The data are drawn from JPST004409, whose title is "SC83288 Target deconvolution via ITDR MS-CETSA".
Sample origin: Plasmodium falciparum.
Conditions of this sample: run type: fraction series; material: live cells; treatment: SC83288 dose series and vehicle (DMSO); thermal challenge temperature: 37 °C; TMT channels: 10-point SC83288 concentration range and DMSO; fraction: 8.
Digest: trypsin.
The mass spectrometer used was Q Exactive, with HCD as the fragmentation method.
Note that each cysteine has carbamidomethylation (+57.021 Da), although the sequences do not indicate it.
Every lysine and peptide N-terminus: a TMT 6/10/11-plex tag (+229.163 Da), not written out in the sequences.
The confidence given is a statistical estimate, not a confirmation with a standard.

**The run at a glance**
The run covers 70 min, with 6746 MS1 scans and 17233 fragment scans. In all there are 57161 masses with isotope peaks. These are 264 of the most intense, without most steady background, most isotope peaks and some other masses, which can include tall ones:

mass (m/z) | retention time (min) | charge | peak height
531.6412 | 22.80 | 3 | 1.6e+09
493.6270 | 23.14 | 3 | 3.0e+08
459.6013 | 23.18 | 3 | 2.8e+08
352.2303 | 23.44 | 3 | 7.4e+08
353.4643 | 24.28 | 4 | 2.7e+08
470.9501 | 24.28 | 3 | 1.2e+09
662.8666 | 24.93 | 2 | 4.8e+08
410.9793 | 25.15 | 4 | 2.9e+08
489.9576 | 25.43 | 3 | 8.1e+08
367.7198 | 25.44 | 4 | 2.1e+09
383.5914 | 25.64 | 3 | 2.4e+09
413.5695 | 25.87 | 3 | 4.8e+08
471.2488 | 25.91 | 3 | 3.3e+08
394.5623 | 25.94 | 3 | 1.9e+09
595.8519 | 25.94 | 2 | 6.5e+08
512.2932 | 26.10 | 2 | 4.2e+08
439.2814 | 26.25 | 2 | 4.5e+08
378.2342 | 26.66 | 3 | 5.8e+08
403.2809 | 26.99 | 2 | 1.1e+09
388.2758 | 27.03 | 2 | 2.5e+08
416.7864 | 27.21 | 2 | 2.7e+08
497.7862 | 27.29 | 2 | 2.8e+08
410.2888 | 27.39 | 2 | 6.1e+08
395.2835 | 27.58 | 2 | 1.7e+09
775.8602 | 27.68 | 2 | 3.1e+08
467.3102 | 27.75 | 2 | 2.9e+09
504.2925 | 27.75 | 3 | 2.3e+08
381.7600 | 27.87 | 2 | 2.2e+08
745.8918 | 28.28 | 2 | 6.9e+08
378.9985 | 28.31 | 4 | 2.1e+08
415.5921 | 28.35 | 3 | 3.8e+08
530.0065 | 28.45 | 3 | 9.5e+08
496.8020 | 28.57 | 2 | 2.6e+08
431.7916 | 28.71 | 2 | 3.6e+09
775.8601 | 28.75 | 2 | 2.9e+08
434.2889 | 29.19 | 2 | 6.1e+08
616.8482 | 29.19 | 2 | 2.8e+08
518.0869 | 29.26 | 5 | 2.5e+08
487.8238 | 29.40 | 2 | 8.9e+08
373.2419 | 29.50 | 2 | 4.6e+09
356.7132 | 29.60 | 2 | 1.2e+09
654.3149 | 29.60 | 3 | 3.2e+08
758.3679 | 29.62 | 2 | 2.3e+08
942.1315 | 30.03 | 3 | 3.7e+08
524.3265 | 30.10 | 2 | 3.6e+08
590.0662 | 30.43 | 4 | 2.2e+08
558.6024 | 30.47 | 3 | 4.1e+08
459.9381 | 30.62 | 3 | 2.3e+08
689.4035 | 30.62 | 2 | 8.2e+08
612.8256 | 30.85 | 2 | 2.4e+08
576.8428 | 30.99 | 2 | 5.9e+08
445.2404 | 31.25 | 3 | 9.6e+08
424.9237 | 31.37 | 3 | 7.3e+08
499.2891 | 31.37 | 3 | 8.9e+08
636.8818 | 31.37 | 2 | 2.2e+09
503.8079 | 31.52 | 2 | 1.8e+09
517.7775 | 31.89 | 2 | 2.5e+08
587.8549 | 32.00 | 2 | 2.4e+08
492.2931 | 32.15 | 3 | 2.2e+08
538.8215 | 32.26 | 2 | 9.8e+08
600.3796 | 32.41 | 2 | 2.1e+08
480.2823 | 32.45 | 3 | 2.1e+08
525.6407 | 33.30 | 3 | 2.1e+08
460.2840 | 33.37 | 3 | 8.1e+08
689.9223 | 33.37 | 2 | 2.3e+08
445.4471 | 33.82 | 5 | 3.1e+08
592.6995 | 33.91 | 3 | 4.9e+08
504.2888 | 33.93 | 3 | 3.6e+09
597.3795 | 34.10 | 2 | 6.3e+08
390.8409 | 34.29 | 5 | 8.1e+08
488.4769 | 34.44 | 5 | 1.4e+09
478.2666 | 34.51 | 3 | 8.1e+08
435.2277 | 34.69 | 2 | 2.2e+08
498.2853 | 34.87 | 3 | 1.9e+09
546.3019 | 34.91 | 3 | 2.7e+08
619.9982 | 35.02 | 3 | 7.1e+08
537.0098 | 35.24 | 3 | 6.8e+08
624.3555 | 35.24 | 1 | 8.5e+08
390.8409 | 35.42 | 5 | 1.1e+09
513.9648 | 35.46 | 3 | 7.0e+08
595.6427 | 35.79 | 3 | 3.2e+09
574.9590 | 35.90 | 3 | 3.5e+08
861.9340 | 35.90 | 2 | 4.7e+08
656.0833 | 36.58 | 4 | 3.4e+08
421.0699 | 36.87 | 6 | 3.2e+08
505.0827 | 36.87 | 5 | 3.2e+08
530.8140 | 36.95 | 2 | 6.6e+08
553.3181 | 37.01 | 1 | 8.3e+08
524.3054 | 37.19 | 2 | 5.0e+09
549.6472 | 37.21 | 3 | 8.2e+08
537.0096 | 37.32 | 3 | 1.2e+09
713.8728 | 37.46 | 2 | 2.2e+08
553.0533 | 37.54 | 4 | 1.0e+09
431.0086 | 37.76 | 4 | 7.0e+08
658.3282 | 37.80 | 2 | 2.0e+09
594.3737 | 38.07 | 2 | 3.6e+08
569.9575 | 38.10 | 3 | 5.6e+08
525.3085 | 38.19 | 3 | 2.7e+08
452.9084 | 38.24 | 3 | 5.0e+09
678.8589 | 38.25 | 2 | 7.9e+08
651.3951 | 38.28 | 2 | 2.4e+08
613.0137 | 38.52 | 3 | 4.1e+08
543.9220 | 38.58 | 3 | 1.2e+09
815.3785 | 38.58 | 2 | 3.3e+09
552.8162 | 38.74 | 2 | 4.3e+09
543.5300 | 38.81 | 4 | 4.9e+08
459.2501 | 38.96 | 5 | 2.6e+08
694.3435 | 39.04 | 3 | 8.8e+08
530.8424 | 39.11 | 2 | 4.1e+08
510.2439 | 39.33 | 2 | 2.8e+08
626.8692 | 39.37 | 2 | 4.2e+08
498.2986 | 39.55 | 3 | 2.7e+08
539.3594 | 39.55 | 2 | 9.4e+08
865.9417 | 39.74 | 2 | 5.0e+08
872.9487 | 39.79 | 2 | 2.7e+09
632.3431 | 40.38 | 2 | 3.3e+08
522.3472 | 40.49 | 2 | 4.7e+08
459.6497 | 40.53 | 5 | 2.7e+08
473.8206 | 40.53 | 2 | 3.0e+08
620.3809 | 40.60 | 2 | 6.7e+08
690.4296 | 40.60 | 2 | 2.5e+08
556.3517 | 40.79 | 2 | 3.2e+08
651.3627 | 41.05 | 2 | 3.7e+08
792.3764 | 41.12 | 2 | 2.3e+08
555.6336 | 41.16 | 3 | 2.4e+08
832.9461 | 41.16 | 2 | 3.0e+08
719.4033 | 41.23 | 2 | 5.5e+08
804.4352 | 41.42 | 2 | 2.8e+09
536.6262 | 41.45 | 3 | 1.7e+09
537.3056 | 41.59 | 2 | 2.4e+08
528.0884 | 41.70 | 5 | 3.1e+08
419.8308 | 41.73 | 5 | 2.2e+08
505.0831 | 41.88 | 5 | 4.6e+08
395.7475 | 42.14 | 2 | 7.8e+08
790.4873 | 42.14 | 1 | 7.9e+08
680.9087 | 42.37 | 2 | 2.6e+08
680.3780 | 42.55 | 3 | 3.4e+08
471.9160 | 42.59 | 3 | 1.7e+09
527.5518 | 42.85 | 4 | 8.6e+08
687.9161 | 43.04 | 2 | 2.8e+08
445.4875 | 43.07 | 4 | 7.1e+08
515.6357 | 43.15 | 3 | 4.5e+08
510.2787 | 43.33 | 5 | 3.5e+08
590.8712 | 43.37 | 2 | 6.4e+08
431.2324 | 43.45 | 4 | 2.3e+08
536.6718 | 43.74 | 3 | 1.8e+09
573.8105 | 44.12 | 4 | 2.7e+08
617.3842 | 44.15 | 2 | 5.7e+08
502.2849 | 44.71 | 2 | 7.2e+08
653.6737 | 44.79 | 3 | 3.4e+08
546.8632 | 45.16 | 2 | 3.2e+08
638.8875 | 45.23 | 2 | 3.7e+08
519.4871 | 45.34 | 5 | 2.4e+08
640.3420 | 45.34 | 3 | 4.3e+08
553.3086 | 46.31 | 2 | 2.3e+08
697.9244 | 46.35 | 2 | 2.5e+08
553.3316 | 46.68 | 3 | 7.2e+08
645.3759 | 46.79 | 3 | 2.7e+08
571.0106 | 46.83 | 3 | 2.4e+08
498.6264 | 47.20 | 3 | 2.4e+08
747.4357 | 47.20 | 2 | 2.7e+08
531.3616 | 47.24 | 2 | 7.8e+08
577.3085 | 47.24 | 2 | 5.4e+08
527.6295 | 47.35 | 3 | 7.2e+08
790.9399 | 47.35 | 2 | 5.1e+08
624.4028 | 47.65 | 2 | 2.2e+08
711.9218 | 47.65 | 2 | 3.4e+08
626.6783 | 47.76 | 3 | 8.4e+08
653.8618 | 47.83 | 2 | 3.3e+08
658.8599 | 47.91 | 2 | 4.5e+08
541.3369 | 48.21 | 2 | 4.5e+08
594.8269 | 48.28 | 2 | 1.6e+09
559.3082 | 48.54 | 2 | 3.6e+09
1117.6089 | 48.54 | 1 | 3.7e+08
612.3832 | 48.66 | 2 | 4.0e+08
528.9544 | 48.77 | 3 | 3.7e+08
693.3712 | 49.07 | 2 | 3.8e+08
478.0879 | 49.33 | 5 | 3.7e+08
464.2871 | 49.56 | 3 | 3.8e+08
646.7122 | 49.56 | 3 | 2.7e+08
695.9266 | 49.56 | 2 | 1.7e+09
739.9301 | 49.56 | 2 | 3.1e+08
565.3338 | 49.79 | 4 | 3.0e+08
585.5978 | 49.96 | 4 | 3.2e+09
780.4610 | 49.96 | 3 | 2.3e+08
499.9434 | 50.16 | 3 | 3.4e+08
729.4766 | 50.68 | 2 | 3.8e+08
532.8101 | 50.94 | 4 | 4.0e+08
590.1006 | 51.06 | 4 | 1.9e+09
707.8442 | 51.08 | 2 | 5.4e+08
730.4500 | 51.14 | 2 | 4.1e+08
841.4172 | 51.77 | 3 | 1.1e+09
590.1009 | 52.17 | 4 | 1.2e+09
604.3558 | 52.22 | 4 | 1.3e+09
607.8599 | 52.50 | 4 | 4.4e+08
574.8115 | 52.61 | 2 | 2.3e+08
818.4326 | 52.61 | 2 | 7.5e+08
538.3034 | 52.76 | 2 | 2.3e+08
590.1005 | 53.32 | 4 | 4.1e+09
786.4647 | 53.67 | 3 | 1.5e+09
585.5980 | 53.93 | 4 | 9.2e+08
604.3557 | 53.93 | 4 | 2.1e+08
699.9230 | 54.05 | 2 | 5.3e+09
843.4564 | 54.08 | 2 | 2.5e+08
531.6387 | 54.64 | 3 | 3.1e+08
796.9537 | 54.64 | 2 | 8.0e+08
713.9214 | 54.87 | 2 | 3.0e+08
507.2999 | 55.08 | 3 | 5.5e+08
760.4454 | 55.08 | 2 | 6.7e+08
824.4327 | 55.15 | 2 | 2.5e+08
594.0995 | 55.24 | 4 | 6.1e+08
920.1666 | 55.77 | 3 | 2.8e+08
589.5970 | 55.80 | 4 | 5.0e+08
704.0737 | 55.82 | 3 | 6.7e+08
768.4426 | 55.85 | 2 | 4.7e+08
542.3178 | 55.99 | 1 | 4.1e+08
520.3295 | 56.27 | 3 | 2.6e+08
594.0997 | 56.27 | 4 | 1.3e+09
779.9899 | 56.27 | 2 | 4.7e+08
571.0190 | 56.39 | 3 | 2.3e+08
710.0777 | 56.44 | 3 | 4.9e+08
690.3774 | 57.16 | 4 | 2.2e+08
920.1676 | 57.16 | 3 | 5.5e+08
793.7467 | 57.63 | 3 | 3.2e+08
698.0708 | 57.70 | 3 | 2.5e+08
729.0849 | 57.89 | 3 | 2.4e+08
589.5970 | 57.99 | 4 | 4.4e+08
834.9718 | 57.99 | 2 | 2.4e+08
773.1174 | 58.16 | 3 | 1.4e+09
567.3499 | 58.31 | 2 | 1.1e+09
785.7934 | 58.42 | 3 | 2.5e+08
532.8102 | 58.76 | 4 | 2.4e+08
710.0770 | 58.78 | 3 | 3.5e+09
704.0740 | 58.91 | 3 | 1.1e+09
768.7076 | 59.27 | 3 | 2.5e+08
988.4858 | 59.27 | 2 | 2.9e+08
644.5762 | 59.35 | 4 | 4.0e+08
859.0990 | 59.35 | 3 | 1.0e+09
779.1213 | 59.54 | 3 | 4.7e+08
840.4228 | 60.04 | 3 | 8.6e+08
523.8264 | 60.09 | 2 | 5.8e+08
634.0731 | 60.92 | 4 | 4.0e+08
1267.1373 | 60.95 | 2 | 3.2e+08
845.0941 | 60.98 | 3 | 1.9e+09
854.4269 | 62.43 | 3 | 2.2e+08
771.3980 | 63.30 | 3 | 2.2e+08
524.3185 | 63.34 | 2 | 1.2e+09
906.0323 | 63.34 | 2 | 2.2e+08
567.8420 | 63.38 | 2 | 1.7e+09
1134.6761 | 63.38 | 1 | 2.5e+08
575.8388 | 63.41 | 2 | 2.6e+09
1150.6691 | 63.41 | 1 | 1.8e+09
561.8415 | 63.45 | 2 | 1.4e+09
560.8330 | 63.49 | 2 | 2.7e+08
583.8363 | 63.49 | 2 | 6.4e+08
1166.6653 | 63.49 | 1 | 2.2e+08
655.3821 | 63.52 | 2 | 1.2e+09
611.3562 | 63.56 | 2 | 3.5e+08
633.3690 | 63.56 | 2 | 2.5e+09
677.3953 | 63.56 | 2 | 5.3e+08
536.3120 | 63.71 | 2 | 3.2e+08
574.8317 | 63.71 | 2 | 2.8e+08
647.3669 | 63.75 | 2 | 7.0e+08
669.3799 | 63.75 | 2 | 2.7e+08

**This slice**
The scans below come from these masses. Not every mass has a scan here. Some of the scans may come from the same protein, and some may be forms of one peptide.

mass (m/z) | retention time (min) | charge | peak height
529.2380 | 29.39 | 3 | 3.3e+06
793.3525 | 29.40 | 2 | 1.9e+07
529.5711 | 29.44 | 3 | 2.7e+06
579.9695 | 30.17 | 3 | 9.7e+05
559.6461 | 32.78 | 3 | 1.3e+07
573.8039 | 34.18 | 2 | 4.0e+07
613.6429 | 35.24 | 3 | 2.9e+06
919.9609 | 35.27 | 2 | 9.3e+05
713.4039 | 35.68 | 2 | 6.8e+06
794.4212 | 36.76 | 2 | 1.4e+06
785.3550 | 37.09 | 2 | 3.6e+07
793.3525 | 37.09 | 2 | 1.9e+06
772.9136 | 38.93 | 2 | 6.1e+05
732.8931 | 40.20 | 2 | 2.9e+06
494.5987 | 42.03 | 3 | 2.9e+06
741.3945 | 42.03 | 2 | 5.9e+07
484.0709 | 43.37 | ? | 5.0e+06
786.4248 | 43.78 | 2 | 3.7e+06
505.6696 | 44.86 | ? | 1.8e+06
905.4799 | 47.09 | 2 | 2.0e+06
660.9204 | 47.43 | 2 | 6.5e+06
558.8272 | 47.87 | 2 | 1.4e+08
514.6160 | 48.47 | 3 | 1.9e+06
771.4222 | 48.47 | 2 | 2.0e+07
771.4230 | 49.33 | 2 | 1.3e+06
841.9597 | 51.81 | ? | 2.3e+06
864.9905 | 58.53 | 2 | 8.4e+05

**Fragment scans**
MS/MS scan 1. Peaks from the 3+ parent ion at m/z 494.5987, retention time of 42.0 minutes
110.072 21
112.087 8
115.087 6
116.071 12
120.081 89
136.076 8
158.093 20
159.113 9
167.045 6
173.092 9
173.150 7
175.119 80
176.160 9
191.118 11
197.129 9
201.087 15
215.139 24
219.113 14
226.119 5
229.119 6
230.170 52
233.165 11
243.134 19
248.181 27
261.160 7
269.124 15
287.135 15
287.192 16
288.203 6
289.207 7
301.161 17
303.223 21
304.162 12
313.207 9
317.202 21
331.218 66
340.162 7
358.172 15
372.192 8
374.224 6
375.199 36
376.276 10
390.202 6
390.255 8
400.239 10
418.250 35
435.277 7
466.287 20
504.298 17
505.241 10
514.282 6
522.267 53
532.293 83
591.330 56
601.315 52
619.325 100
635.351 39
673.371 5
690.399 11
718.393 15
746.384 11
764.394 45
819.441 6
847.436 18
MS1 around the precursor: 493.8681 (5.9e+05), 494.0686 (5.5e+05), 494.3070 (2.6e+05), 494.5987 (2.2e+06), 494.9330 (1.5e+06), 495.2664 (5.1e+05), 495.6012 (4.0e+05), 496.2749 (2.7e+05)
Peak labels:
y1: 175.119
y2: 304.162
y3: 375.199
y4: 522.267
y5: 635.351
y6: 764.394
b1: 317.202
b2: 418.250
b3: 532.293
b4: 619.325
b5: 718.393
b6: 847.436
y1-NH3: 158.093
y2-NH3: 287.135
y3-NH3: 358.172
y4-NH3: 505.241
y6-H2O: 746.384
b2-H2O: 400.239
b3-H2O: 514.282
b4-H2O: 601.315
a1: 289.207
a2: 390.255
a3: 504.298
a4: 591.330
a5: 690.399
a6: 819.441
AE-CO internal: 173.092
FA-CO internal: 191.118
AE internal: 201.087
EL-CO internal: 215.139
FA internal: 219.113
VE internal: 229.119
LF-CO internal: 233.165
EL internal: 243.134
LF internal: 261.160
ELF-H2O internal: 372.192
ELF internal: 390.202
imm. R-NH3: 112.087
imm. F: 120.081
whole tag: 230.170
Putative peptide: STNSVELFAER
Chance of being right: 99%

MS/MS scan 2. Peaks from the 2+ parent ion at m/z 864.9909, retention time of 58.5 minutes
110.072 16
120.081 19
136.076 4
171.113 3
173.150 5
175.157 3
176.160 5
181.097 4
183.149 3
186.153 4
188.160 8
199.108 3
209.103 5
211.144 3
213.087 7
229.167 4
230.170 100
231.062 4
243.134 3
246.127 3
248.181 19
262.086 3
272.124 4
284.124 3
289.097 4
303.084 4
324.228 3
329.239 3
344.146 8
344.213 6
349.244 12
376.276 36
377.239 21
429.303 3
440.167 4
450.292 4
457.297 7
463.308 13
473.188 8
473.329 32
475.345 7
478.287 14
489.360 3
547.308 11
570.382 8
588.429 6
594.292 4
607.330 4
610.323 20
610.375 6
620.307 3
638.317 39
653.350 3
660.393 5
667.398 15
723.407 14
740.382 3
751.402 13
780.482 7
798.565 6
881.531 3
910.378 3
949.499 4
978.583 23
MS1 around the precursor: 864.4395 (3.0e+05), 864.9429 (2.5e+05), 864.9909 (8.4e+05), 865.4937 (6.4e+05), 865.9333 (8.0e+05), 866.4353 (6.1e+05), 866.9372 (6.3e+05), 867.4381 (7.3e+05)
Peak labels:
y1: 376.276
y2: 463.308
y3: 610.375
y4: 667.398
y5: 780.482
y6: 881.531
y7: 978.583
b1: 377.239
b2: 478.287
b3: 638.317
b4: 751.402
b6: 949.499
b3-H2O: 620.307
a1: 349.244
a2: 450.292
a3: 610.323
a4: 723.407
LG internal: 171.113
PT-H2O internal: 181.097
IP-CO internal: 183.149
PT internal: 199.108
IP internal: 211.144
TC internal: 262.086
imm. F: 120.081
whole tag: 230.170
Putative peptide: FTCIPTLGFSK
Chance of being right: 99%

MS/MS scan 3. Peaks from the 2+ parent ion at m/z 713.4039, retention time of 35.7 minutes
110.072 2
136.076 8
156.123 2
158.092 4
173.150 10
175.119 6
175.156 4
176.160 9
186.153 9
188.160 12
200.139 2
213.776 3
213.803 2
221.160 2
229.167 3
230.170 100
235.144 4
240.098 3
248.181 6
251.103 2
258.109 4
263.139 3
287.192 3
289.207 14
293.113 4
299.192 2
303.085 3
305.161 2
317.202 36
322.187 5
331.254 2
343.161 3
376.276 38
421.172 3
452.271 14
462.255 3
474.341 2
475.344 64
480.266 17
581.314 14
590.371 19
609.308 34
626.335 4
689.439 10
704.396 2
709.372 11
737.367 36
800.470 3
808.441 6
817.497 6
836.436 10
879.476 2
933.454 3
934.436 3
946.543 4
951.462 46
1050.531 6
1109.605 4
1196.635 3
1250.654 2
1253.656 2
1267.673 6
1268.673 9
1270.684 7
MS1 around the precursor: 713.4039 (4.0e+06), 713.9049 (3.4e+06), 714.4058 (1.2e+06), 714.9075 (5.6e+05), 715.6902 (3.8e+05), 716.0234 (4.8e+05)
Peak labels:
y1: 376.276
y2: 475.344
y3: 590.371
y4: 689.439
y5: 817.497
y6: 946.543
y7: 1109.605
b1: 317.202
b2: 480.266
b3: 609.308
b4: 737.367
b5: 836.436
b6: 951.462
b7: 1050.531
y5-NH3: 800.470
b2-H2O: 462.255
b6-H2O: 933.454
b6-NH3: 934.436
a1: 289.207
a2: 452.271
a3: 581.314
a4: 709.372
a5: 808.441
prec-H2O²⁺: 704.396
EQ-H2O internal: 240.098
EQ internal: 258.109
YE internal: 293.113
QVD internal: 343.161
YEQ internal: 421.172
imm. Y: 136.076
whole tag: 230.170
Putative peptide: SYEQVDVK
Chance of being right: 99%

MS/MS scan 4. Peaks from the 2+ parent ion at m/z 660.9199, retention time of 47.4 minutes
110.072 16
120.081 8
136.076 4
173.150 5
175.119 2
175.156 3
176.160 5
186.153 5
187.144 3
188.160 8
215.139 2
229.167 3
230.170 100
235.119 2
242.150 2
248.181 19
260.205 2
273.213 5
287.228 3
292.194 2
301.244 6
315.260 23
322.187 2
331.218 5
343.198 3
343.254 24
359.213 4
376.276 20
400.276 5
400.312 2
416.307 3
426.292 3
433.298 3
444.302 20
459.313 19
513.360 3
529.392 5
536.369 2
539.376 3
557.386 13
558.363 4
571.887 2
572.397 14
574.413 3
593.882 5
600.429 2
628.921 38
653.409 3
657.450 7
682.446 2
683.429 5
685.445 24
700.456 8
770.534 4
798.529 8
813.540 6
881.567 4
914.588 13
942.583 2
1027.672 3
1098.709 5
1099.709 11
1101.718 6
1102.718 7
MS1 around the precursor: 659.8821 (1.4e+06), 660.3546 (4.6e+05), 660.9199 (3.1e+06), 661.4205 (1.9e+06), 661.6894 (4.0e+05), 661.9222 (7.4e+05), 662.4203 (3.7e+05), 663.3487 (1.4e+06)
Peak labels:
y1: 376.276
b1: 343.254
b2: 444.302
b3: 557.386
b4: 685.445
b5: 798.529
y2-CH4SO: 459.313
y3-CH4SO: 572.397
y4-CH4SO: 700.456
y5-CH4SO: 813.540
y6-CH4SO: 914.588
b2-H2O: 426.292
b3-H2O: 539.376
b6-CH4SO: 881.567
a1: 315.260
a2: 416.307
a3: 529.392
a4: 657.450
a5: 770.534
prec-CH4SO²⁺: 628.921
TLQ internal: 343.198
whole tag: 230.170
Putative peptide: ITLQLM[+15.9949]K
Chance of being right: 99%

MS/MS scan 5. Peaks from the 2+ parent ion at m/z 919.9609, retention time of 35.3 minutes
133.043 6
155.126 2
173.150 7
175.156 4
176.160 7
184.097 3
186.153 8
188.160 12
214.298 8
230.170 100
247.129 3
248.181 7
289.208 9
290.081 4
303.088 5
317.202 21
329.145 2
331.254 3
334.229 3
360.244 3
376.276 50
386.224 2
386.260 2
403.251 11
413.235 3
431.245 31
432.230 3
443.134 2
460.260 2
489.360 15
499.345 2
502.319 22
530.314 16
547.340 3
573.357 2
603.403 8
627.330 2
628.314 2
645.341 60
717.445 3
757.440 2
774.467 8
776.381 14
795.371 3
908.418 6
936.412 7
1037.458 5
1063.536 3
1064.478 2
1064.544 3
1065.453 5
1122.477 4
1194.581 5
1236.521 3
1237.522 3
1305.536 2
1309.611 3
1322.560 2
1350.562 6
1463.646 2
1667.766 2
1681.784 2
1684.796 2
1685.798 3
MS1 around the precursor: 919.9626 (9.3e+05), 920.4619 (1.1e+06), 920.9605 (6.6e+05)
Peak labels:
y1: 376.276
y2: 489.360
y3: 603.403
y4: 717.445
y5: 774.467
y7: 1063.536
y8: 1194.581
y9: 1309.611
b1: 317.202
b2: 431.245
b3: 530.314
b4: 645.341
b5: 776.381
b6: 936.412
b7: 1065.453
b8: 1122.477
b9: 1236.521
b10: 1350.562
b11: 1463.646
y5-NH3: 757.440
b2-H2O: 413.235
b4-H2O: 627.330
b4-NH3: 628.314
a1: 289.208
a2: 403.251
a3: 502.319
a6: 908.418
a7: 1037.458
a10: 1322.560
CE internal: 290.081
NVD internal: 329.145
imm. C(cam): 133.043
whole tag: 230.170
y7 isotope: 1064.544
b9 isotope: 1237.522
Putative peptide: SNVDMCEGNNIK
Chance of being right: 99%

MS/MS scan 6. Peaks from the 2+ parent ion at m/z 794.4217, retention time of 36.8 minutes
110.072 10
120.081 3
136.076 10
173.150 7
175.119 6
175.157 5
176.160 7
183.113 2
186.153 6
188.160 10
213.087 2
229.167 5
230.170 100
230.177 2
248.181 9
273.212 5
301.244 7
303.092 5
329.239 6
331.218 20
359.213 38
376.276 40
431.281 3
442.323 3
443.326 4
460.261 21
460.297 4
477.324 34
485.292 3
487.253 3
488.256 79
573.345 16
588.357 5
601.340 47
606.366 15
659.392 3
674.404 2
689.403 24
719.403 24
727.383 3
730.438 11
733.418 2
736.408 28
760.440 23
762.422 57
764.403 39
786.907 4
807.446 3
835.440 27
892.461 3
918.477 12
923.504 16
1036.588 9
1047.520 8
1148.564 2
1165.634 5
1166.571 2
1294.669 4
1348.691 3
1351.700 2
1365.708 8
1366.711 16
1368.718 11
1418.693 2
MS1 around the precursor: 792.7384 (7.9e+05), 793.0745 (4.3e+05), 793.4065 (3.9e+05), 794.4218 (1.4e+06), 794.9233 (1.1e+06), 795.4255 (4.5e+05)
Peak labels:
y1: 376.276
y2: 477.324
y3: 606.366
b1: 359.213
b2: 488.256
b3: 601.340
b4: 764.403
b5: 835.440
y2-NH3: 460.297
y3-H2O: 588.357
y4-CH4SO: 689.403
y5-CH4SO: 760.440
y6-CH4SO: 923.504
y7-CH4SO: 1036.588
y8-CH4SO: 1165.634
b6-CH4SO: 918.477
b7-CH4SO: 1047.520
b8-CH4SO: 1148.564
a1: 331.218
a2: 460.261
a3: 573.345
a4: 736.408
a5: 807.446
prec-CH4SO²⁺: 762.422
imm. Y: 136.076
whole tag: 230.170
Putative peptide: EELYAM[+15.9949]ETK
Chance of being right: 99%

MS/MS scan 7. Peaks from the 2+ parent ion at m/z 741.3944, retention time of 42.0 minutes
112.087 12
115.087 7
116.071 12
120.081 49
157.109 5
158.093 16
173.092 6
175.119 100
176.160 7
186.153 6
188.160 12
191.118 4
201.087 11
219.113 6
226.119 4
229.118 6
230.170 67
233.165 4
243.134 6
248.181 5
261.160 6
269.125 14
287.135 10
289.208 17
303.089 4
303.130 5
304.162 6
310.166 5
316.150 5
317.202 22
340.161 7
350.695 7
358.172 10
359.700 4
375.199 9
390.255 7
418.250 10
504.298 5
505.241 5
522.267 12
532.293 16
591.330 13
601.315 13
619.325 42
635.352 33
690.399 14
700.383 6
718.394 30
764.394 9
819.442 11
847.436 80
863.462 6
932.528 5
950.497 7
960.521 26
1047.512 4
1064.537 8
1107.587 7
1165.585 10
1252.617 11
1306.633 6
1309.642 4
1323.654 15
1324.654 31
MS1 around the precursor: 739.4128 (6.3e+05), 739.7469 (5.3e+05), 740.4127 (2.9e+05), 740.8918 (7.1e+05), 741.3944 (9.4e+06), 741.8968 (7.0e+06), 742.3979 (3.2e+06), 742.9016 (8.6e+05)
The same neutral mass as scan 1, in a different charge state and at about the same time. Shared peaks include scan 1's b5, b6, y1, y2, y3, y4, y5 and y6.
Peak labels:
y1: 175.119
y2: 304.162
y3: 375.199
y4: 522.267
y5: 635.352
y6: 764.394
y7: 863.462
y8: 950.497
y9: 1064.537
y10: 1165.585
b1: 317.202
b2: 418.250
b3: 532.293
b4: 619.325
b5: 718.394
b6: 847.436
b7: 960.521
b8: 1107.587
y1-H2O: 157.109
y1-NH3: 158.093
y2-NH3: 287.135
y3-NH3: 358.172
y4-NH3: 505.241
y9-NH3: 1047.512
b4-H2O: 601.315
b5-H2O: 700.383
a1: 289.208
a2: 390.255
a3: 504.298
a4: 591.330
a5: 690.399
a6: 819.442
a7: 932.528
AE-CO internal: 173.092
FA-CO internal: 191.118
AE internal: 201.087
FA internal: 219.113
VE internal: 229.118
LF-CO internal: 233.165
EL internal: 243.134
LF internal: 261.160
TNS internal: 303.130
SVE internal: 316.150
imm. R-NH3: 112.087
imm. F: 120.081
whole tag: 230.170
Putative peptide: STNSVELFAER
Chance of being right: 99%

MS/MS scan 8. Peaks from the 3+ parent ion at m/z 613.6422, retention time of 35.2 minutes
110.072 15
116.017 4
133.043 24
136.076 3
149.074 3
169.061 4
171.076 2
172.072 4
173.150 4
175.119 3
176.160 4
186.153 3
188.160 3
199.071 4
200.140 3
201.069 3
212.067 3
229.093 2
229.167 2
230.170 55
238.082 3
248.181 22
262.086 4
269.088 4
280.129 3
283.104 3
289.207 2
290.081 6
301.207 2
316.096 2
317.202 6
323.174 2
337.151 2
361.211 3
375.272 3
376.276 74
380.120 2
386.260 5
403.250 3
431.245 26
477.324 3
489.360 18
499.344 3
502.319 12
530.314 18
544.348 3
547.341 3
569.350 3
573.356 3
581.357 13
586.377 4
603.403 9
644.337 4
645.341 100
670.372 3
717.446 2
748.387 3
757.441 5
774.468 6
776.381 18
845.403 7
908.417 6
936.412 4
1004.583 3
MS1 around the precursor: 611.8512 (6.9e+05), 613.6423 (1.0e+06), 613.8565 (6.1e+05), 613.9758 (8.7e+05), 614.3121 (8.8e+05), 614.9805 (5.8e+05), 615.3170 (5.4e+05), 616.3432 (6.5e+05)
Same neutral mass as scan 5, at another charge and at about the same time. Shared peaks include that scan's b4, b5, b6, y1, y2, y3, y4 and y5.
Peak labels:
y1: 376.276
y2: 489.360
y3: 603.403
y4: 717.446
y5: 774.468
b1: 317.202
b2: 431.245
b3: 530.314
b4: 645.341
b5: 776.381
b6: 936.412
y3-NH3: 586.377
y5-NH3: 757.441
a1: 289.207
a2: 403.250
a3: 502.319
a5: 748.387
a6: 908.417
GN internal: 172.072
NN internal: 229.093
CE-CO internal: 262.086
CE internal: 290.081
imm. C(cam): 133.043
whole tag: 230.170
Putative peptide: SNVDMCEGNNIK
Chance of being right: 99%

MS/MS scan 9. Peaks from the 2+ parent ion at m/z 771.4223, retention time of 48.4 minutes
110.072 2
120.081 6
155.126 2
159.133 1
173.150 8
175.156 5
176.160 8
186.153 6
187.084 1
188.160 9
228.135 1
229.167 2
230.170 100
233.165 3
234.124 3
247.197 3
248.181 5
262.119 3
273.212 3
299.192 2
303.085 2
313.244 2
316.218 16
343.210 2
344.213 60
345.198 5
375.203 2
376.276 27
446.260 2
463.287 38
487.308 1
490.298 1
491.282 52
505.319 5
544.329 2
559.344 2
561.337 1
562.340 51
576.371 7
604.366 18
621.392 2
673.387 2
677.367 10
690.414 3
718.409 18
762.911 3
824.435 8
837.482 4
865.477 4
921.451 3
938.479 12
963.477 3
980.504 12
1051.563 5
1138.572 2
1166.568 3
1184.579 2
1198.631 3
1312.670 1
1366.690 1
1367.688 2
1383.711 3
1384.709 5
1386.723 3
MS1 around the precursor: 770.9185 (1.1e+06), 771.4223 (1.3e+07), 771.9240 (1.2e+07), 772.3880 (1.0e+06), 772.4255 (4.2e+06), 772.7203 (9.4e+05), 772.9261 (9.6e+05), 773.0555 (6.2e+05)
Peak labels:
y1: 376.276
y2: 505.319
y3: 562.340
y4: 677.367
y5: 824.435
y6: 938.479
y7: 1051.563
y8: 1198.631
b1: 344.213
b2: 491.282
b3: 604.366
b4: 718.409
b5: 865.477
b6: 980.504
b8: 1166.568
y2-H2O: 487.308
y3-H2O: 544.329
y6-NH3: 921.451
b6-NH3: 963.477
a1: 316.218
a2: 463.287
a3: 576.371
a4: 690.414
a5: 837.482
a8: 1138.572
prec-NH3²⁺: 762.911
IN internal: 228.135
NF-CO internal: 234.124
NF internal: 262.119
FIN internal: 375.203
imm. F: 120.081
whole tag: 230.170
Putative peptide: NFINFDGEK
Chance of being right: 99%

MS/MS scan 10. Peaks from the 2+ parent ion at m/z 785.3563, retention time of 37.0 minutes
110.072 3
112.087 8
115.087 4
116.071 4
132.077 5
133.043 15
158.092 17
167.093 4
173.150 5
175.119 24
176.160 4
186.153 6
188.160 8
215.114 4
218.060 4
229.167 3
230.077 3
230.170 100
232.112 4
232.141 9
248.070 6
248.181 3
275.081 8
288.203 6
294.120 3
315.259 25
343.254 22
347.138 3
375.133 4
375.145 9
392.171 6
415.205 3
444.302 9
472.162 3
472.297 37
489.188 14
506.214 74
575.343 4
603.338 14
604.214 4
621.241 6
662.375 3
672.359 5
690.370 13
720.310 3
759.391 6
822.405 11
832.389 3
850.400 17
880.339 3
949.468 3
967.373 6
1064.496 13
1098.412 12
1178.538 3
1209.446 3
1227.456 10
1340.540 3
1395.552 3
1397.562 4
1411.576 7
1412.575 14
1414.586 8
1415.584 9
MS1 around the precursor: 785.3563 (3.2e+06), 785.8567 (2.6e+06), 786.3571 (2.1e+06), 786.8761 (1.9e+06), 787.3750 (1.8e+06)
Peak labels:
y1: 175.119
y2: 232.141
y3: 392.171
y4: 506.214
y5: 621.241
y6: 720.310
y7: 880.339
y8: 967.373
y9: 1098.412
y10: 1227.456
b1: 343.254
b2: 472.297
b3: 603.338
b4: 690.370
b5: 850.400
b6: 949.468
b7: 1064.496
b8: 1178.538
y1-NH3: 158.092
y2-NH3: 215.114
y3-NH3: 375.145
y4-NH3: 489.188
y5-NH3: 604.214
y10-H2O: 1209.446
b4-H2O: 672.359
b5-H2O: 832.389
a1: 315.259
a2: 444.302
a3: 575.343
a4: 662.375
a5: 822.405
CG internal: 218.060
DN internal: 230.077
SC internal: 248.070
NC internal: 275.081
SCV internal: 347.138
CVD internal: 375.133
imm. R-NH3: 112.087
imm. C(cam): 133.043
whole tag: 230.170
Putative peptide: IEMSCVDNCGR
Chance of being right: 99%

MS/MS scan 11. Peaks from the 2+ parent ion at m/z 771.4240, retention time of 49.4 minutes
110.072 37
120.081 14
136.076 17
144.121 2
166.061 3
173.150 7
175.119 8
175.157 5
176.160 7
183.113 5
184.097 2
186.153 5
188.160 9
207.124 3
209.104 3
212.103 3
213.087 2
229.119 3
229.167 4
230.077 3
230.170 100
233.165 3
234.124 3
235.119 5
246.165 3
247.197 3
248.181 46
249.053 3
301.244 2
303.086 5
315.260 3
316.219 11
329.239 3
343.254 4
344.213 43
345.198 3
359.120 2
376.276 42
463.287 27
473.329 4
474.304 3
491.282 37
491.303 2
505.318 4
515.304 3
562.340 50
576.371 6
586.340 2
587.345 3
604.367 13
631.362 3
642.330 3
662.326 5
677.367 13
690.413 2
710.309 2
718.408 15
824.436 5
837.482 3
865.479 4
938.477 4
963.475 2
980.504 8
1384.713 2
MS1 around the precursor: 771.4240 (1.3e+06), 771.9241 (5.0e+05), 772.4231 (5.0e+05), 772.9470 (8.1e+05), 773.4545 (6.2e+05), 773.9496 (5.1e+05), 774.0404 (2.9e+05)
Same precursor as scan 9. Shared peaks include that scan's b5, b6, y1, y2, y3, y4, y5 and y6.
Peak labels:
y1: 376.276
y2: 505.318
y3: 562.340
y4: 677.367
y5: 824.436
y6: 938.477
b1: 344.213
b2: 491.282
b3: 604.367
b4: 718.408
b5: 865.479
b6: 980.504
b3-NH3: 587.345
b6-NH3: 963.475
a1: 316.219
a2: 463.287
a3: 576.371
a4: 690.413
a5: 837.482
imm. F: 120.081
whole tag: 230.170
Putative peptide: NFINFDGEK
Chance of being right: 99%

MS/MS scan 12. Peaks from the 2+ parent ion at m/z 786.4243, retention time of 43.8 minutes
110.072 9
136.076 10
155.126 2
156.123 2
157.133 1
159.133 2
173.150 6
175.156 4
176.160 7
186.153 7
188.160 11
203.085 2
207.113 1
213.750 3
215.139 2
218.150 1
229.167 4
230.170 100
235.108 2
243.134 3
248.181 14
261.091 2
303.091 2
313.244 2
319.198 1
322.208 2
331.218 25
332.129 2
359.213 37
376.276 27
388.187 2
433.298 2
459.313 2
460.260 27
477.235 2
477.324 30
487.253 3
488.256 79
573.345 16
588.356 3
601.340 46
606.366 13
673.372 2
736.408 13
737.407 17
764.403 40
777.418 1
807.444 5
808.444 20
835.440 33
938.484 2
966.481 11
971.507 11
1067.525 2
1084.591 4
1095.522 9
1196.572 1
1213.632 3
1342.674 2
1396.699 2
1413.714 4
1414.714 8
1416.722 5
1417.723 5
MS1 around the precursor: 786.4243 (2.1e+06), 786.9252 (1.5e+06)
Relative to scan 6, the neutral mass is about 15.99 Da lighter. Shared peaks include scan 6's b1, b2, b3, b4, b5, y1, y2 and y3.
Peak labels:
y1: 376.276
y2: 477.324
y3: 606.366
y4: 737.407
y5: 808.444
y6: 971.507
y7: 1084.591
y8: 1213.632
b1: 359.213
b2: 488.256
b3: 601.340
b4: 764.403
b5: 835.440
b6: 966.481
b7: 1095.522
b8: 1196.572
y2-H2O: 459.313
y3-H2O: 588.356
a1: 331.218
a2: 460.260
a3: 573.345
a4: 736.408
a5: 807.444
a6: 938.484
a7: 1067.525
prec-H2O²⁺: 777.418
AM internal: 203.085
YA-CO internal: 207.113
EL-CO internal: 215.139
YA internal: 235.108
EL internal: 243.134
ME internal: 261.091
AME internal: 332.129
ELYA internal: 477.235
imm. Y: 136.076
whole tag: 230.170
Putative peptide: EELYAMETK
Chance of being right: 99%

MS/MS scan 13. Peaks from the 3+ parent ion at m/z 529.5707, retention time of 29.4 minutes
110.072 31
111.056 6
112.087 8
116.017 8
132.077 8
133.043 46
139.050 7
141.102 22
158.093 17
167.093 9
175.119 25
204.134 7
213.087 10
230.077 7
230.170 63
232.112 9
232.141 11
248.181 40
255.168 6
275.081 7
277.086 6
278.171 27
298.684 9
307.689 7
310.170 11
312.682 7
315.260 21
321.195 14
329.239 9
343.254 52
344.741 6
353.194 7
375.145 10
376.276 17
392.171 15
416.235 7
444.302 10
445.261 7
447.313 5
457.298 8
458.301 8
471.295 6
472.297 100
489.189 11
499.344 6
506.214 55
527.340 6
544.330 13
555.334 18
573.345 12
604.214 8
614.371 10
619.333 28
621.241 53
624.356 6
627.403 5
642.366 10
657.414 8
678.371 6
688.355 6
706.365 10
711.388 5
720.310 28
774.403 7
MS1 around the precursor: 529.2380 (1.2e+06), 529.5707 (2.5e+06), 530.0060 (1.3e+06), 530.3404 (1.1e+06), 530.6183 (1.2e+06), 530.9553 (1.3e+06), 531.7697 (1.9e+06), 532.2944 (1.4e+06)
Peak labels:
y1: 175.119
y2: 232.141
y3: 392.171
y4: 506.214
y5: 621.241
y6: 720.310
b1: 343.254
b2: 472.297
b3: 619.333
b4: 706.365
y1-NH3: 158.093
y3-NH3: 375.145
y4-NH3: 489.189
y5-NH3: 604.214
b3-CH4SO: 555.334
b4-CH4SO: 642.366
b4-H2O: 688.355
a1: 315.260
a2: 444.302
a4: 678.371
DN internal: 230.077
NC internal: 275.081
EM[+15.9949] internal: 277.086
imm. R-NH3: 112.087
imm. C(cam): 133.043
whole tag: 230.170
Putative peptide: IEM[+15.9949]SCVDNCGR with an M+1 precursor
Chance of being right: 99%

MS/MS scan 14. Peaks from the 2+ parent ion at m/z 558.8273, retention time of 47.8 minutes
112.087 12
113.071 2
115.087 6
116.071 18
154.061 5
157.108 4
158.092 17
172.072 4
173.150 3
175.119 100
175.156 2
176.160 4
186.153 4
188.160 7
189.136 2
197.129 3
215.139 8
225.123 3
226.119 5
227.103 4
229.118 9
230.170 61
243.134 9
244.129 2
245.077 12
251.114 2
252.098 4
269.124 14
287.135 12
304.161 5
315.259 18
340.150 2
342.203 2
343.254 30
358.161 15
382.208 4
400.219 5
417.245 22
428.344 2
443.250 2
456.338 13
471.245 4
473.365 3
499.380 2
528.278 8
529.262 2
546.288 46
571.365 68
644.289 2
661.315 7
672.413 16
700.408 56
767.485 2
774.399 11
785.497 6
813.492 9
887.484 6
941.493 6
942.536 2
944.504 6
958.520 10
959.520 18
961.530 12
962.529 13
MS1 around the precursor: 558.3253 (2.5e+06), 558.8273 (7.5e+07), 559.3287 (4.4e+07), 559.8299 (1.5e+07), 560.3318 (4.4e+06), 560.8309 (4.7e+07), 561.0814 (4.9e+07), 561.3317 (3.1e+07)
Peak labels:
y1: 175.119
y2: 304.161
y3: 417.245
y4: 546.288
y5: 661.315
y6: 774.399
b1: 343.254
b2: 456.338
b3: 571.365
b4: 700.408
b5: 813.492
b6: 942.536
y1-H2O: 157.108
y1-NH3: 158.092
y2-NH3: 287.135
y3-NH3: 400.219
y4-H2O: 528.278
y4-NH3: 529.262
y5-NH3: 644.289
a1: 315.259
a2: 428.344
a4: 672.413
a5: 785.497
EL-CO internal: 215.139
EL-H2O internal: 225.123
LD internal: 229.118
EL internal: 243.134
DE internal: 245.077
LDE-H2O internal: 340.150
LDE internal: 358.161
LDEL internal: 471.245
imm. R-NH3: 112.087
whole tag: 230.170
Putative peptide: LLDELER
Chance of being right: 90%
Close rivals: IIDEIER, 10%
Mass alone cannot separate the I and L versions.

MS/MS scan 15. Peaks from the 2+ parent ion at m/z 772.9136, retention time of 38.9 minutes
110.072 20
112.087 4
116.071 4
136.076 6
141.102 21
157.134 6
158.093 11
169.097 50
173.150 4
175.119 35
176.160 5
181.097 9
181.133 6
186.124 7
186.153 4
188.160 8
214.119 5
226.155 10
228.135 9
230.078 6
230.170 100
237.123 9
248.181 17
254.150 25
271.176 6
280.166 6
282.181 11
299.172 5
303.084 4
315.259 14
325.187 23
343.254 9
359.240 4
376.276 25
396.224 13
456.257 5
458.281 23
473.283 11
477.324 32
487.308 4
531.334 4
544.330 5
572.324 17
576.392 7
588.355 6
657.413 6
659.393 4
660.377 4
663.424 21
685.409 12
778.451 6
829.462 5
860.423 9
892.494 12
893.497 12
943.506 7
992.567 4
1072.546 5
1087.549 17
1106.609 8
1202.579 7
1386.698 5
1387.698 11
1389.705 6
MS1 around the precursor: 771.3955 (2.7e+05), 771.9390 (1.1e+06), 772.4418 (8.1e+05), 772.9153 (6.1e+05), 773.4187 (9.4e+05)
Peak labels:
y1: 175.119
y3: 359.240
y4: 473.283
y8: 860.423
y10: 1087.549
y11: 1202.579
b1: 343.254
b2: 458.281
b3: 572.324
b4: 685.409
b6: 829.462
b7: 943.506
b8: 1072.546
y1-NH3: 158.093
y2-NH3: 271.176
y4-NH3: 456.257
a1: 315.259
a3: 544.330
a4: 657.413
NAL internal: 299.172
imm. R-NH3: 112.087
whole tag: 230.170
Putative peptide: IN[+0.9840]NISGNENALR
Chance of being right: 99%

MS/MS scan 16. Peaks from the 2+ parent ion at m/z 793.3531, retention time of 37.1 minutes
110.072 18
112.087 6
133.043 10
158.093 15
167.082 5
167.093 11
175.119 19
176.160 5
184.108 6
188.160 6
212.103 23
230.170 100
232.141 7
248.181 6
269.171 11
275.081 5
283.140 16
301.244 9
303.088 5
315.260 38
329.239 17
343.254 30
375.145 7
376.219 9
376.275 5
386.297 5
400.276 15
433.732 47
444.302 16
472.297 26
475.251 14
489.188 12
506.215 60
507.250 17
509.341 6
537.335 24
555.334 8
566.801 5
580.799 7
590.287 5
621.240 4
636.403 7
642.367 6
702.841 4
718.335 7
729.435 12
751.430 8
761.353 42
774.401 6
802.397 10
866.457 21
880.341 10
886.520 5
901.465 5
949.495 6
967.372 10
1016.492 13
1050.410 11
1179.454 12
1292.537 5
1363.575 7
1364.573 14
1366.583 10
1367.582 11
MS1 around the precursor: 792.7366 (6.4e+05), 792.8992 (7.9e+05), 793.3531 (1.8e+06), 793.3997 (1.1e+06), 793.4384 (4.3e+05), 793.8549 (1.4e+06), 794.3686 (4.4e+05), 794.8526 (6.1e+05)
Compared with scan 10, the neutral mass is about 15.99 Da heavier. Recurring here: that scan's b1, b2, y1, y2, y4, y5, y7 and y8.
Peak labels:
y1: 175.119
y2: 232.141
y4: 506.215
y5: 621.240
y7: 880.341
y8: 967.372
b1: 343.254
b2: 472.297
y1-NH3: 158.093
y3-NH3: 375.145
y4-NH3: 489.188
y9-CH4SO: 1050.410
y10-CH4SO: 1179.454
b3-CH4SO: 555.334
b4-CH4SO: 642.367
b5-CH4SO: 802.397
b6-CH4SO: 901.465
b7-CH4SO: 1016.492
a1: 315.260
a2: 444.302
prec-CH4SO²⁺: 761.353
imm. R-NH3: 112.087
imm. C(cam): 133.043
whole tag: 230.170
Putative peptide: IEM[+15.9949]SCVDNCGR
Chance of being right: 99%

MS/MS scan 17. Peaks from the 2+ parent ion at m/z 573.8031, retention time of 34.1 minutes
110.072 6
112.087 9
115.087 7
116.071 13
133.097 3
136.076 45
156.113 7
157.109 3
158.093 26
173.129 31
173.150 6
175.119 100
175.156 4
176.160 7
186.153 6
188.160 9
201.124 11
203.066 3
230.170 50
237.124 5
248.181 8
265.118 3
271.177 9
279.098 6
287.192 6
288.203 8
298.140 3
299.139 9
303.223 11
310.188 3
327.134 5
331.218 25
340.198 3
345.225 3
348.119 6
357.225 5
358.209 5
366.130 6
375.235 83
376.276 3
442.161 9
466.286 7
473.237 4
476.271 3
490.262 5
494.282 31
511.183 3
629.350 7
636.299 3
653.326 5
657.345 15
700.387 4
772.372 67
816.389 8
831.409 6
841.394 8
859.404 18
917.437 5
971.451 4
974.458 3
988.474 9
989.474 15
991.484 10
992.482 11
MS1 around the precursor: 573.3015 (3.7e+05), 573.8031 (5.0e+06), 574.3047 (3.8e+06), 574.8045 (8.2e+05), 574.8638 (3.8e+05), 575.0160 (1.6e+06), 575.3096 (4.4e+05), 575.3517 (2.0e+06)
Peak labels:
y1: 175.119
y2: 288.203
y3: 375.235
y4: 490.262
y5: 653.326
y6: 816.389
b1: 331.218
b2: 494.282
b3: 657.345
b4: 772.372
b5: 859.404
y1-H2O: 157.109
y1-NH3: 158.093
y2-NH3: 271.177
y3-H2O: 357.225
y3-NH3: 358.209
y4-NH3: 473.237
y4-NH3²⁺: 237.124
y5-NH3: 636.299
b2-H2O: 476.271
b5-H2O: 841.394
a1: 303.223
a2: 466.286
a3: 629.350
a5: 831.409
SI-CO internal: 173.129
SI internal: 201.124
DS internal: 203.066
YD internal: 279.098
YY-CO internal: 299.139
YY internal: 327.134
YDS-H2O internal: 348.119
YDS internal: 366.130
YYD internal: 442.161
imm. R-NH3: 112.087
imm. Y: 136.076
whole tag: 230.170
Putative peptide: TYYDSIR
Chance of being right: 99%

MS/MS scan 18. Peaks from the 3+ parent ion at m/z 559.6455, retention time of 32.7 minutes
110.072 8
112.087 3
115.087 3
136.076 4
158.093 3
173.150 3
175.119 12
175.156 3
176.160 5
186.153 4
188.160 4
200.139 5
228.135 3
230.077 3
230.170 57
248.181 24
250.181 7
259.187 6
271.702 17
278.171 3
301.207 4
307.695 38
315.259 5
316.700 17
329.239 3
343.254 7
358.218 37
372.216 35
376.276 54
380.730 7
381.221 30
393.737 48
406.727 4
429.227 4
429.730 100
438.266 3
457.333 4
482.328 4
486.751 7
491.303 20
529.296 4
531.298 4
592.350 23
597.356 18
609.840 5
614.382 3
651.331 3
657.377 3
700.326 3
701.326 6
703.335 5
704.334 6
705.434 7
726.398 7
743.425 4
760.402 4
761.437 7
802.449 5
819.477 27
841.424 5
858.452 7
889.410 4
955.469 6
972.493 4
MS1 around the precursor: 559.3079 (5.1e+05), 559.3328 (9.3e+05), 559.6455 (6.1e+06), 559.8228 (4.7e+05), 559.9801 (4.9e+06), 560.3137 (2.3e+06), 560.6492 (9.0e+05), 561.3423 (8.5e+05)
Peak labels:
y1: 376.276
y2: 491.303
y3: 592.350
y4: 705.434
y5: 819.477
b1: 343.254
b2²⁺: 250.181
b3: 614.382
b3²⁺: 307.695
b4: 743.425
b4²⁺: 372.216
b5: 858.452
b5²⁺: 429.730
b6: 972.493
b6²⁺: 486.751
b9²⁺: 651.331
y5-NH3: 802.449
b2-NH3: 482.328
b3-NH3: 597.356
b4-NH3: 726.398
b5-NH3: 841.424
b6-NH3: 955.469
a1: 315.259
NL-CO internal: 200.139
NL internal: 228.135
N[+0.9840]N internal: 230.077
imm. R-NH3: 112.087
whole tag: 230.170
Putative peptide: IRDEN[+0.9840]NLTDK
Chance of being right: 99%

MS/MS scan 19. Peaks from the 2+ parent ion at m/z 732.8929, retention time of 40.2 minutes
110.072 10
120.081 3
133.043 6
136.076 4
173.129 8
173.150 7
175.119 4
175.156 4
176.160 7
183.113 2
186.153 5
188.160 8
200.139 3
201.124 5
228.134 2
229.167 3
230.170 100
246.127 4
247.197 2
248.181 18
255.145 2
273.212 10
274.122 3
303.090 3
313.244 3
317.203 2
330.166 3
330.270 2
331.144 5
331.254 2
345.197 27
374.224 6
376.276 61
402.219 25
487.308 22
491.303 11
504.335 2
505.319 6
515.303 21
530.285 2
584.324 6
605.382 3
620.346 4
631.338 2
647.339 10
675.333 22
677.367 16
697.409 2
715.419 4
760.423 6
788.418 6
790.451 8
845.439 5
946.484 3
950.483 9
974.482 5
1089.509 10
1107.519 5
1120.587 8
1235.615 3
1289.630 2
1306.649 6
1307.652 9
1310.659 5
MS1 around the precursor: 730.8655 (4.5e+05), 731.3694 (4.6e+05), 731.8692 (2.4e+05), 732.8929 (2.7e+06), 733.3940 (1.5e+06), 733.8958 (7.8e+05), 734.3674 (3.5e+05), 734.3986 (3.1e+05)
Peak labels:
y1: 376.276
y2: 491.303
y3: 620.346
y4: 677.367
y5: 790.451
y6: 950.483
y8: 1120.587
b1: 345.197
b2: 402.219
b3: 515.303
b4: 675.333
b5: 788.418
b6: 845.439
b7: 974.482
b8: 1089.509
a1: 317.203
a2: 374.224
a3: 487.308
a4: 647.339
a5: 760.423
a7: 946.484
IC-CO internal: 246.127
IC internal: 274.122
GIC internal: 331.144
imm. C(cam): 133.043
whole tag: 230.170
Putative peptide: DGICLGEDK
Chance of being right: 99%

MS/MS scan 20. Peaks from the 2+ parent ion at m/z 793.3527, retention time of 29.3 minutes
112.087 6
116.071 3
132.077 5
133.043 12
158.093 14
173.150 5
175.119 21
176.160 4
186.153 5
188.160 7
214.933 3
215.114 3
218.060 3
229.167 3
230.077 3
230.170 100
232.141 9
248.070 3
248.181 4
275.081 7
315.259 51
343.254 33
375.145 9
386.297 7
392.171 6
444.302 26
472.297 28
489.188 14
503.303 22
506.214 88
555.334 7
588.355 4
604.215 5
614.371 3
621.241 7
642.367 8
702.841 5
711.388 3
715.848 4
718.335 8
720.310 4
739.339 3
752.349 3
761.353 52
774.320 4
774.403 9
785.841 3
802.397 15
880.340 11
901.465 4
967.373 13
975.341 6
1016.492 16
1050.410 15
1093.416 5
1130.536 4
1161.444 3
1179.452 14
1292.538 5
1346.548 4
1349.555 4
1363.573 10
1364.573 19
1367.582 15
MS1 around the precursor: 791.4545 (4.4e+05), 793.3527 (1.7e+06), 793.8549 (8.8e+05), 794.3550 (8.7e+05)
The same precursor as scan 16, but 8 min earlier. Shared peaks include that scan's b1, b2, y1, y2, y4, y5, y7 and y8.
Peak labels:
y1: 175.119
y2: 232.141
y3: 392.171
y4: 506.214
y5: 621.241
y6: 720.310
y7: 880.340
y8: 967.373
b1: 343.254
b2: 472.297
y1-NH3: 158.093
y2-NH3: 215.114
y3-NH3: 375.145
y4-NH3: 489.188
y5-NH3: 604.215
y9-CH4SO: 1050.410
y10-CH4SO: 1179.452
b3-CH4SO: 555.334
b4-CH4SO: 642.367
b5-CH4SO: 802.397
b6-CH4SO: 901.465
b7-CH4SO: 1016.492
b8-CH4SO: 1130.536
a1: 315.259
a2: 444.302
prec-CH4SO²⁺: 761.353
CG internal: 218.060
DN internal: 230.077
SC internal: 248.070
NC internal: 275.081
imm. R-NH3: 112.087
imm. C(cam): 133.043
whole tag: 230.170
Putative peptide: IEM[+15.9949]SCVDNCGR
Chance of being right: 99%

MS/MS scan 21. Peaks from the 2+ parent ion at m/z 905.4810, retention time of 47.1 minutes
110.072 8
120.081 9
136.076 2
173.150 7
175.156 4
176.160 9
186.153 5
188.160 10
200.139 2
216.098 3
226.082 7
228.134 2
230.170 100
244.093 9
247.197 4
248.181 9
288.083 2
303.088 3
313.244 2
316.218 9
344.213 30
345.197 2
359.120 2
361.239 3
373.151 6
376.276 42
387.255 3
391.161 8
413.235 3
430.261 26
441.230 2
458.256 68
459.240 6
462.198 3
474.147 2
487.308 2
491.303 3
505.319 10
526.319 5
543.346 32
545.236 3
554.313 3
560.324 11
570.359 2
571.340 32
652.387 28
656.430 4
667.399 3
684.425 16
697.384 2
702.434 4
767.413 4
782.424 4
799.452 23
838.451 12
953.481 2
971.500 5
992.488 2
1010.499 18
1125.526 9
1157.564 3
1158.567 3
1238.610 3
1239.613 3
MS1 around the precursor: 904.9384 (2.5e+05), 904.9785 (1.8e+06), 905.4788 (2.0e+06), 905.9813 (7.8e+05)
Peak labels:
y1: 376.276
y2: 505.319
y3: 652.387
y4: 767.413
y5: 838.451
y6: 953.481
y7: 1010.499
y8: 1125.526
y9: 1238.610
b1: 344.213
b2: 458.256
b3: 571.340
b4: 684.425
b5: 799.452
b7: 971.500
b9: 1157.564
y2-H2O: 487.308
y7-H2O: 992.488
b2-NH3: 441.230
b3-NH3: 554.313
b4-NH3: 667.399
b5-NH3: 782.424
a1: 316.218
a2: 430.261
a3: 543.346
a4: 656.430
NI-CO internal: 200.139
NI internal: 228.134
GDA internal: 244.093
N[+0.9840]GD internal: 288.083
N[+0.9840]GDA internal: 359.120
imm. F: 120.081
whole tag: 230.170
b9 isotope: 1158.567
y9 isotope: 1239.613
Putative peptide: NNILN[+0.9840]GDADFEK with an M+1 precursor
Chance of being right: 90%

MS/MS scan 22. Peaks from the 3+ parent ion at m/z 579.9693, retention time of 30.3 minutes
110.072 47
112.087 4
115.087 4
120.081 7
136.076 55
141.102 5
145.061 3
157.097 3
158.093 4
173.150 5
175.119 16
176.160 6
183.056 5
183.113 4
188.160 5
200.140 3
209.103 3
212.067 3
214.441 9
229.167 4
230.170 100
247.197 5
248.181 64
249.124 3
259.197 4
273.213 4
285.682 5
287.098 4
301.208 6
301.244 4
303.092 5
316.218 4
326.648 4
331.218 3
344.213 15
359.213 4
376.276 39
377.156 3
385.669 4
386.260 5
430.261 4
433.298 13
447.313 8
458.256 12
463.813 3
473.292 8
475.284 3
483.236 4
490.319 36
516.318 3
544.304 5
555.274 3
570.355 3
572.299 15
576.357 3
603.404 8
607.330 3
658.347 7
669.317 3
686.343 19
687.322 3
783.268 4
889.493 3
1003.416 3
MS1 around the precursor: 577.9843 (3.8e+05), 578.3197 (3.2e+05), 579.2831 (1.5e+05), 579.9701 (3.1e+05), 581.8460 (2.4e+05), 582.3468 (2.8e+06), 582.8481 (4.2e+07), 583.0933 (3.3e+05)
Peak labels:
y1: 376.276
y2: 490.319
y3: 603.404
y6: 889.493
b1: 344.213
b2: 458.256
b3: 572.299
b4: 686.343
y2-NH3: 473.292
b3-NH3: 555.274
b4-NH3: 669.317
a1: 316.218
a2: 430.261
a3: 544.304
a4: 658.347
N[+0.9840]GN internal: 287.098
imm. Y: 136.076
whole tag: 230.170
Putative peptide: NNNNYN[+0.9840]GNINK
Chance of being right: 85%
Close rivals: NNNNYNGN[+0.9840]INK, 5%

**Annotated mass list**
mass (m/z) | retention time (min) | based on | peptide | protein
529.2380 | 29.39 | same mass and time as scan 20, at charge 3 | IEM[+15.9949]SCVDNCGR | Ubiquitin-conjugating enzyme E2, putative (O97241)
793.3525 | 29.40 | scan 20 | IEM[+15.9949]SCVDNCGR | Ubiquitin-conjugating enzyme E2, putative (O97241)
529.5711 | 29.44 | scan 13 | IEM[+15.9949]SCVDNCGR with an M+1 precursor | Ubiquitin-conjugating enzyme E2, putative (O97241)
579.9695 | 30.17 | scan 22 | NNNNYN[+0.9840]GNINK | non-specific serine/threonine protein kinase (C0H4R8)
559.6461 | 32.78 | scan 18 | IRDEN[+0.9840]NLTDK | type I protein arginine methyltransferase (Q8ILK1)
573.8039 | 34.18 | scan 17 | TYYDSIR | type I protein arginine methyltransferase (Q8ILK1)
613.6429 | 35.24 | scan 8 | SNVDMCEGNNIK | non-specific serine/threonine protein kinase (C0H4R8)
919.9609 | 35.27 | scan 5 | SNVDMCEGNNIK | non-specific serine/threonine protein kinase (C0H4R8)
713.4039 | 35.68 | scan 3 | SYEQVDVK | non-specific serine/threonine protein kinase (C0H4R8)
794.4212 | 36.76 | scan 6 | EELYAM[+15.9949]ETK | Tudor staphylococcal nuclease (Q8II01)
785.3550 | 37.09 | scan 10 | IEMSCVDNCGR | Ubiquitin-conjugating enzyme E2, putative (O97241)
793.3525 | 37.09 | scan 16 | IEM[+15.9949]SCVDNCGR | Ubiquitin-conjugating enzyme E2, putative (O97241)
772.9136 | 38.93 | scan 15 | IN[+0.9840]NISGNENALR | Tudor staphylococcal nuclease (Q8II01)
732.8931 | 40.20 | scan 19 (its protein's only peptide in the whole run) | DGICLGEDK | Uncharacterized protein (A0A5K1K976) (rests on one peptide)
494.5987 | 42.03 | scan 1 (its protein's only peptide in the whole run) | STNSVELFAER | 40S ribosomal protein S3 (Q8IKH8) (rests on one peptide)
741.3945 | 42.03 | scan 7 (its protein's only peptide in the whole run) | STNSVELFAER | 40S ribosomal protein S3 (Q8IKH8) (rests on one peptide)
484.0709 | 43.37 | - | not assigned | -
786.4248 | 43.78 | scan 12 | EELYAMETK | Tudor staphylococcal nuclease (Q8II01)
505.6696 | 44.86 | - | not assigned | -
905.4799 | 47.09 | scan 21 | NNILN[+0.9840]GDADFEK with an M+1 precursor | Tudor staphylococcal nuclease (Q8II01)
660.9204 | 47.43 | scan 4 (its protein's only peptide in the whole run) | ITLQLM[+15.9949]K | V-type proton ATPase subunit D, putative (Q8IDS0) (rests on one peptide)
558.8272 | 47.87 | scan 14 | LLDELER | Ubiquitin-conjugating enzyme E2, putative (O97241)
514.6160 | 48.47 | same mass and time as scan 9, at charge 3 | NFINFDGEK | type I protein arginine methyltransferase (Q8ILK1)
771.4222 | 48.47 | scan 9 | NFINFDGEK | type I protein arginine methyltransferase (Q8ILK1)
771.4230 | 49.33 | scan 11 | NFINFDGEK | type I protein arginine methyltransferase (Q8ILK1)
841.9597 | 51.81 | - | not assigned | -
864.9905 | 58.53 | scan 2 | FTCIPTLGFSK | non-specific serine/threonine protein kinase (C0H4R8)

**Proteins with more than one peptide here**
- Scans 2, 3, 5, 8 and 22: 4 peptides of non-specific serine/threonine protein kinase (PF3D7_0805700, C0H4R8). These scans cover residues 116-127, 476-483, 692-702 and 1090-1100 of its 1457 residues.
- Scans 6, 12, 15 and 21: 3 peptides of Tudor staphylococcal nuclease (PF3D7_1136300, Q8II01). These scans cover residues 309-317, 660-671 and 748-759 of its 1098 residues.
- Scans 9, 11, 17 and 18: 3 peptides of type I protein arginine methyltransferase (PF3D7_1426200, Q8ILK1). These scans cover residues 66-74, 105-111 and 159-168 of its 401 residues.
- Scans 10, 13, 14, 16 and 20: 2 peptides of Ubiquitin-conjugating enzyme E2, putative (PF3D7_0305700, O97241). These scans cover residues 12-18 and 83-93 of its 142 residues.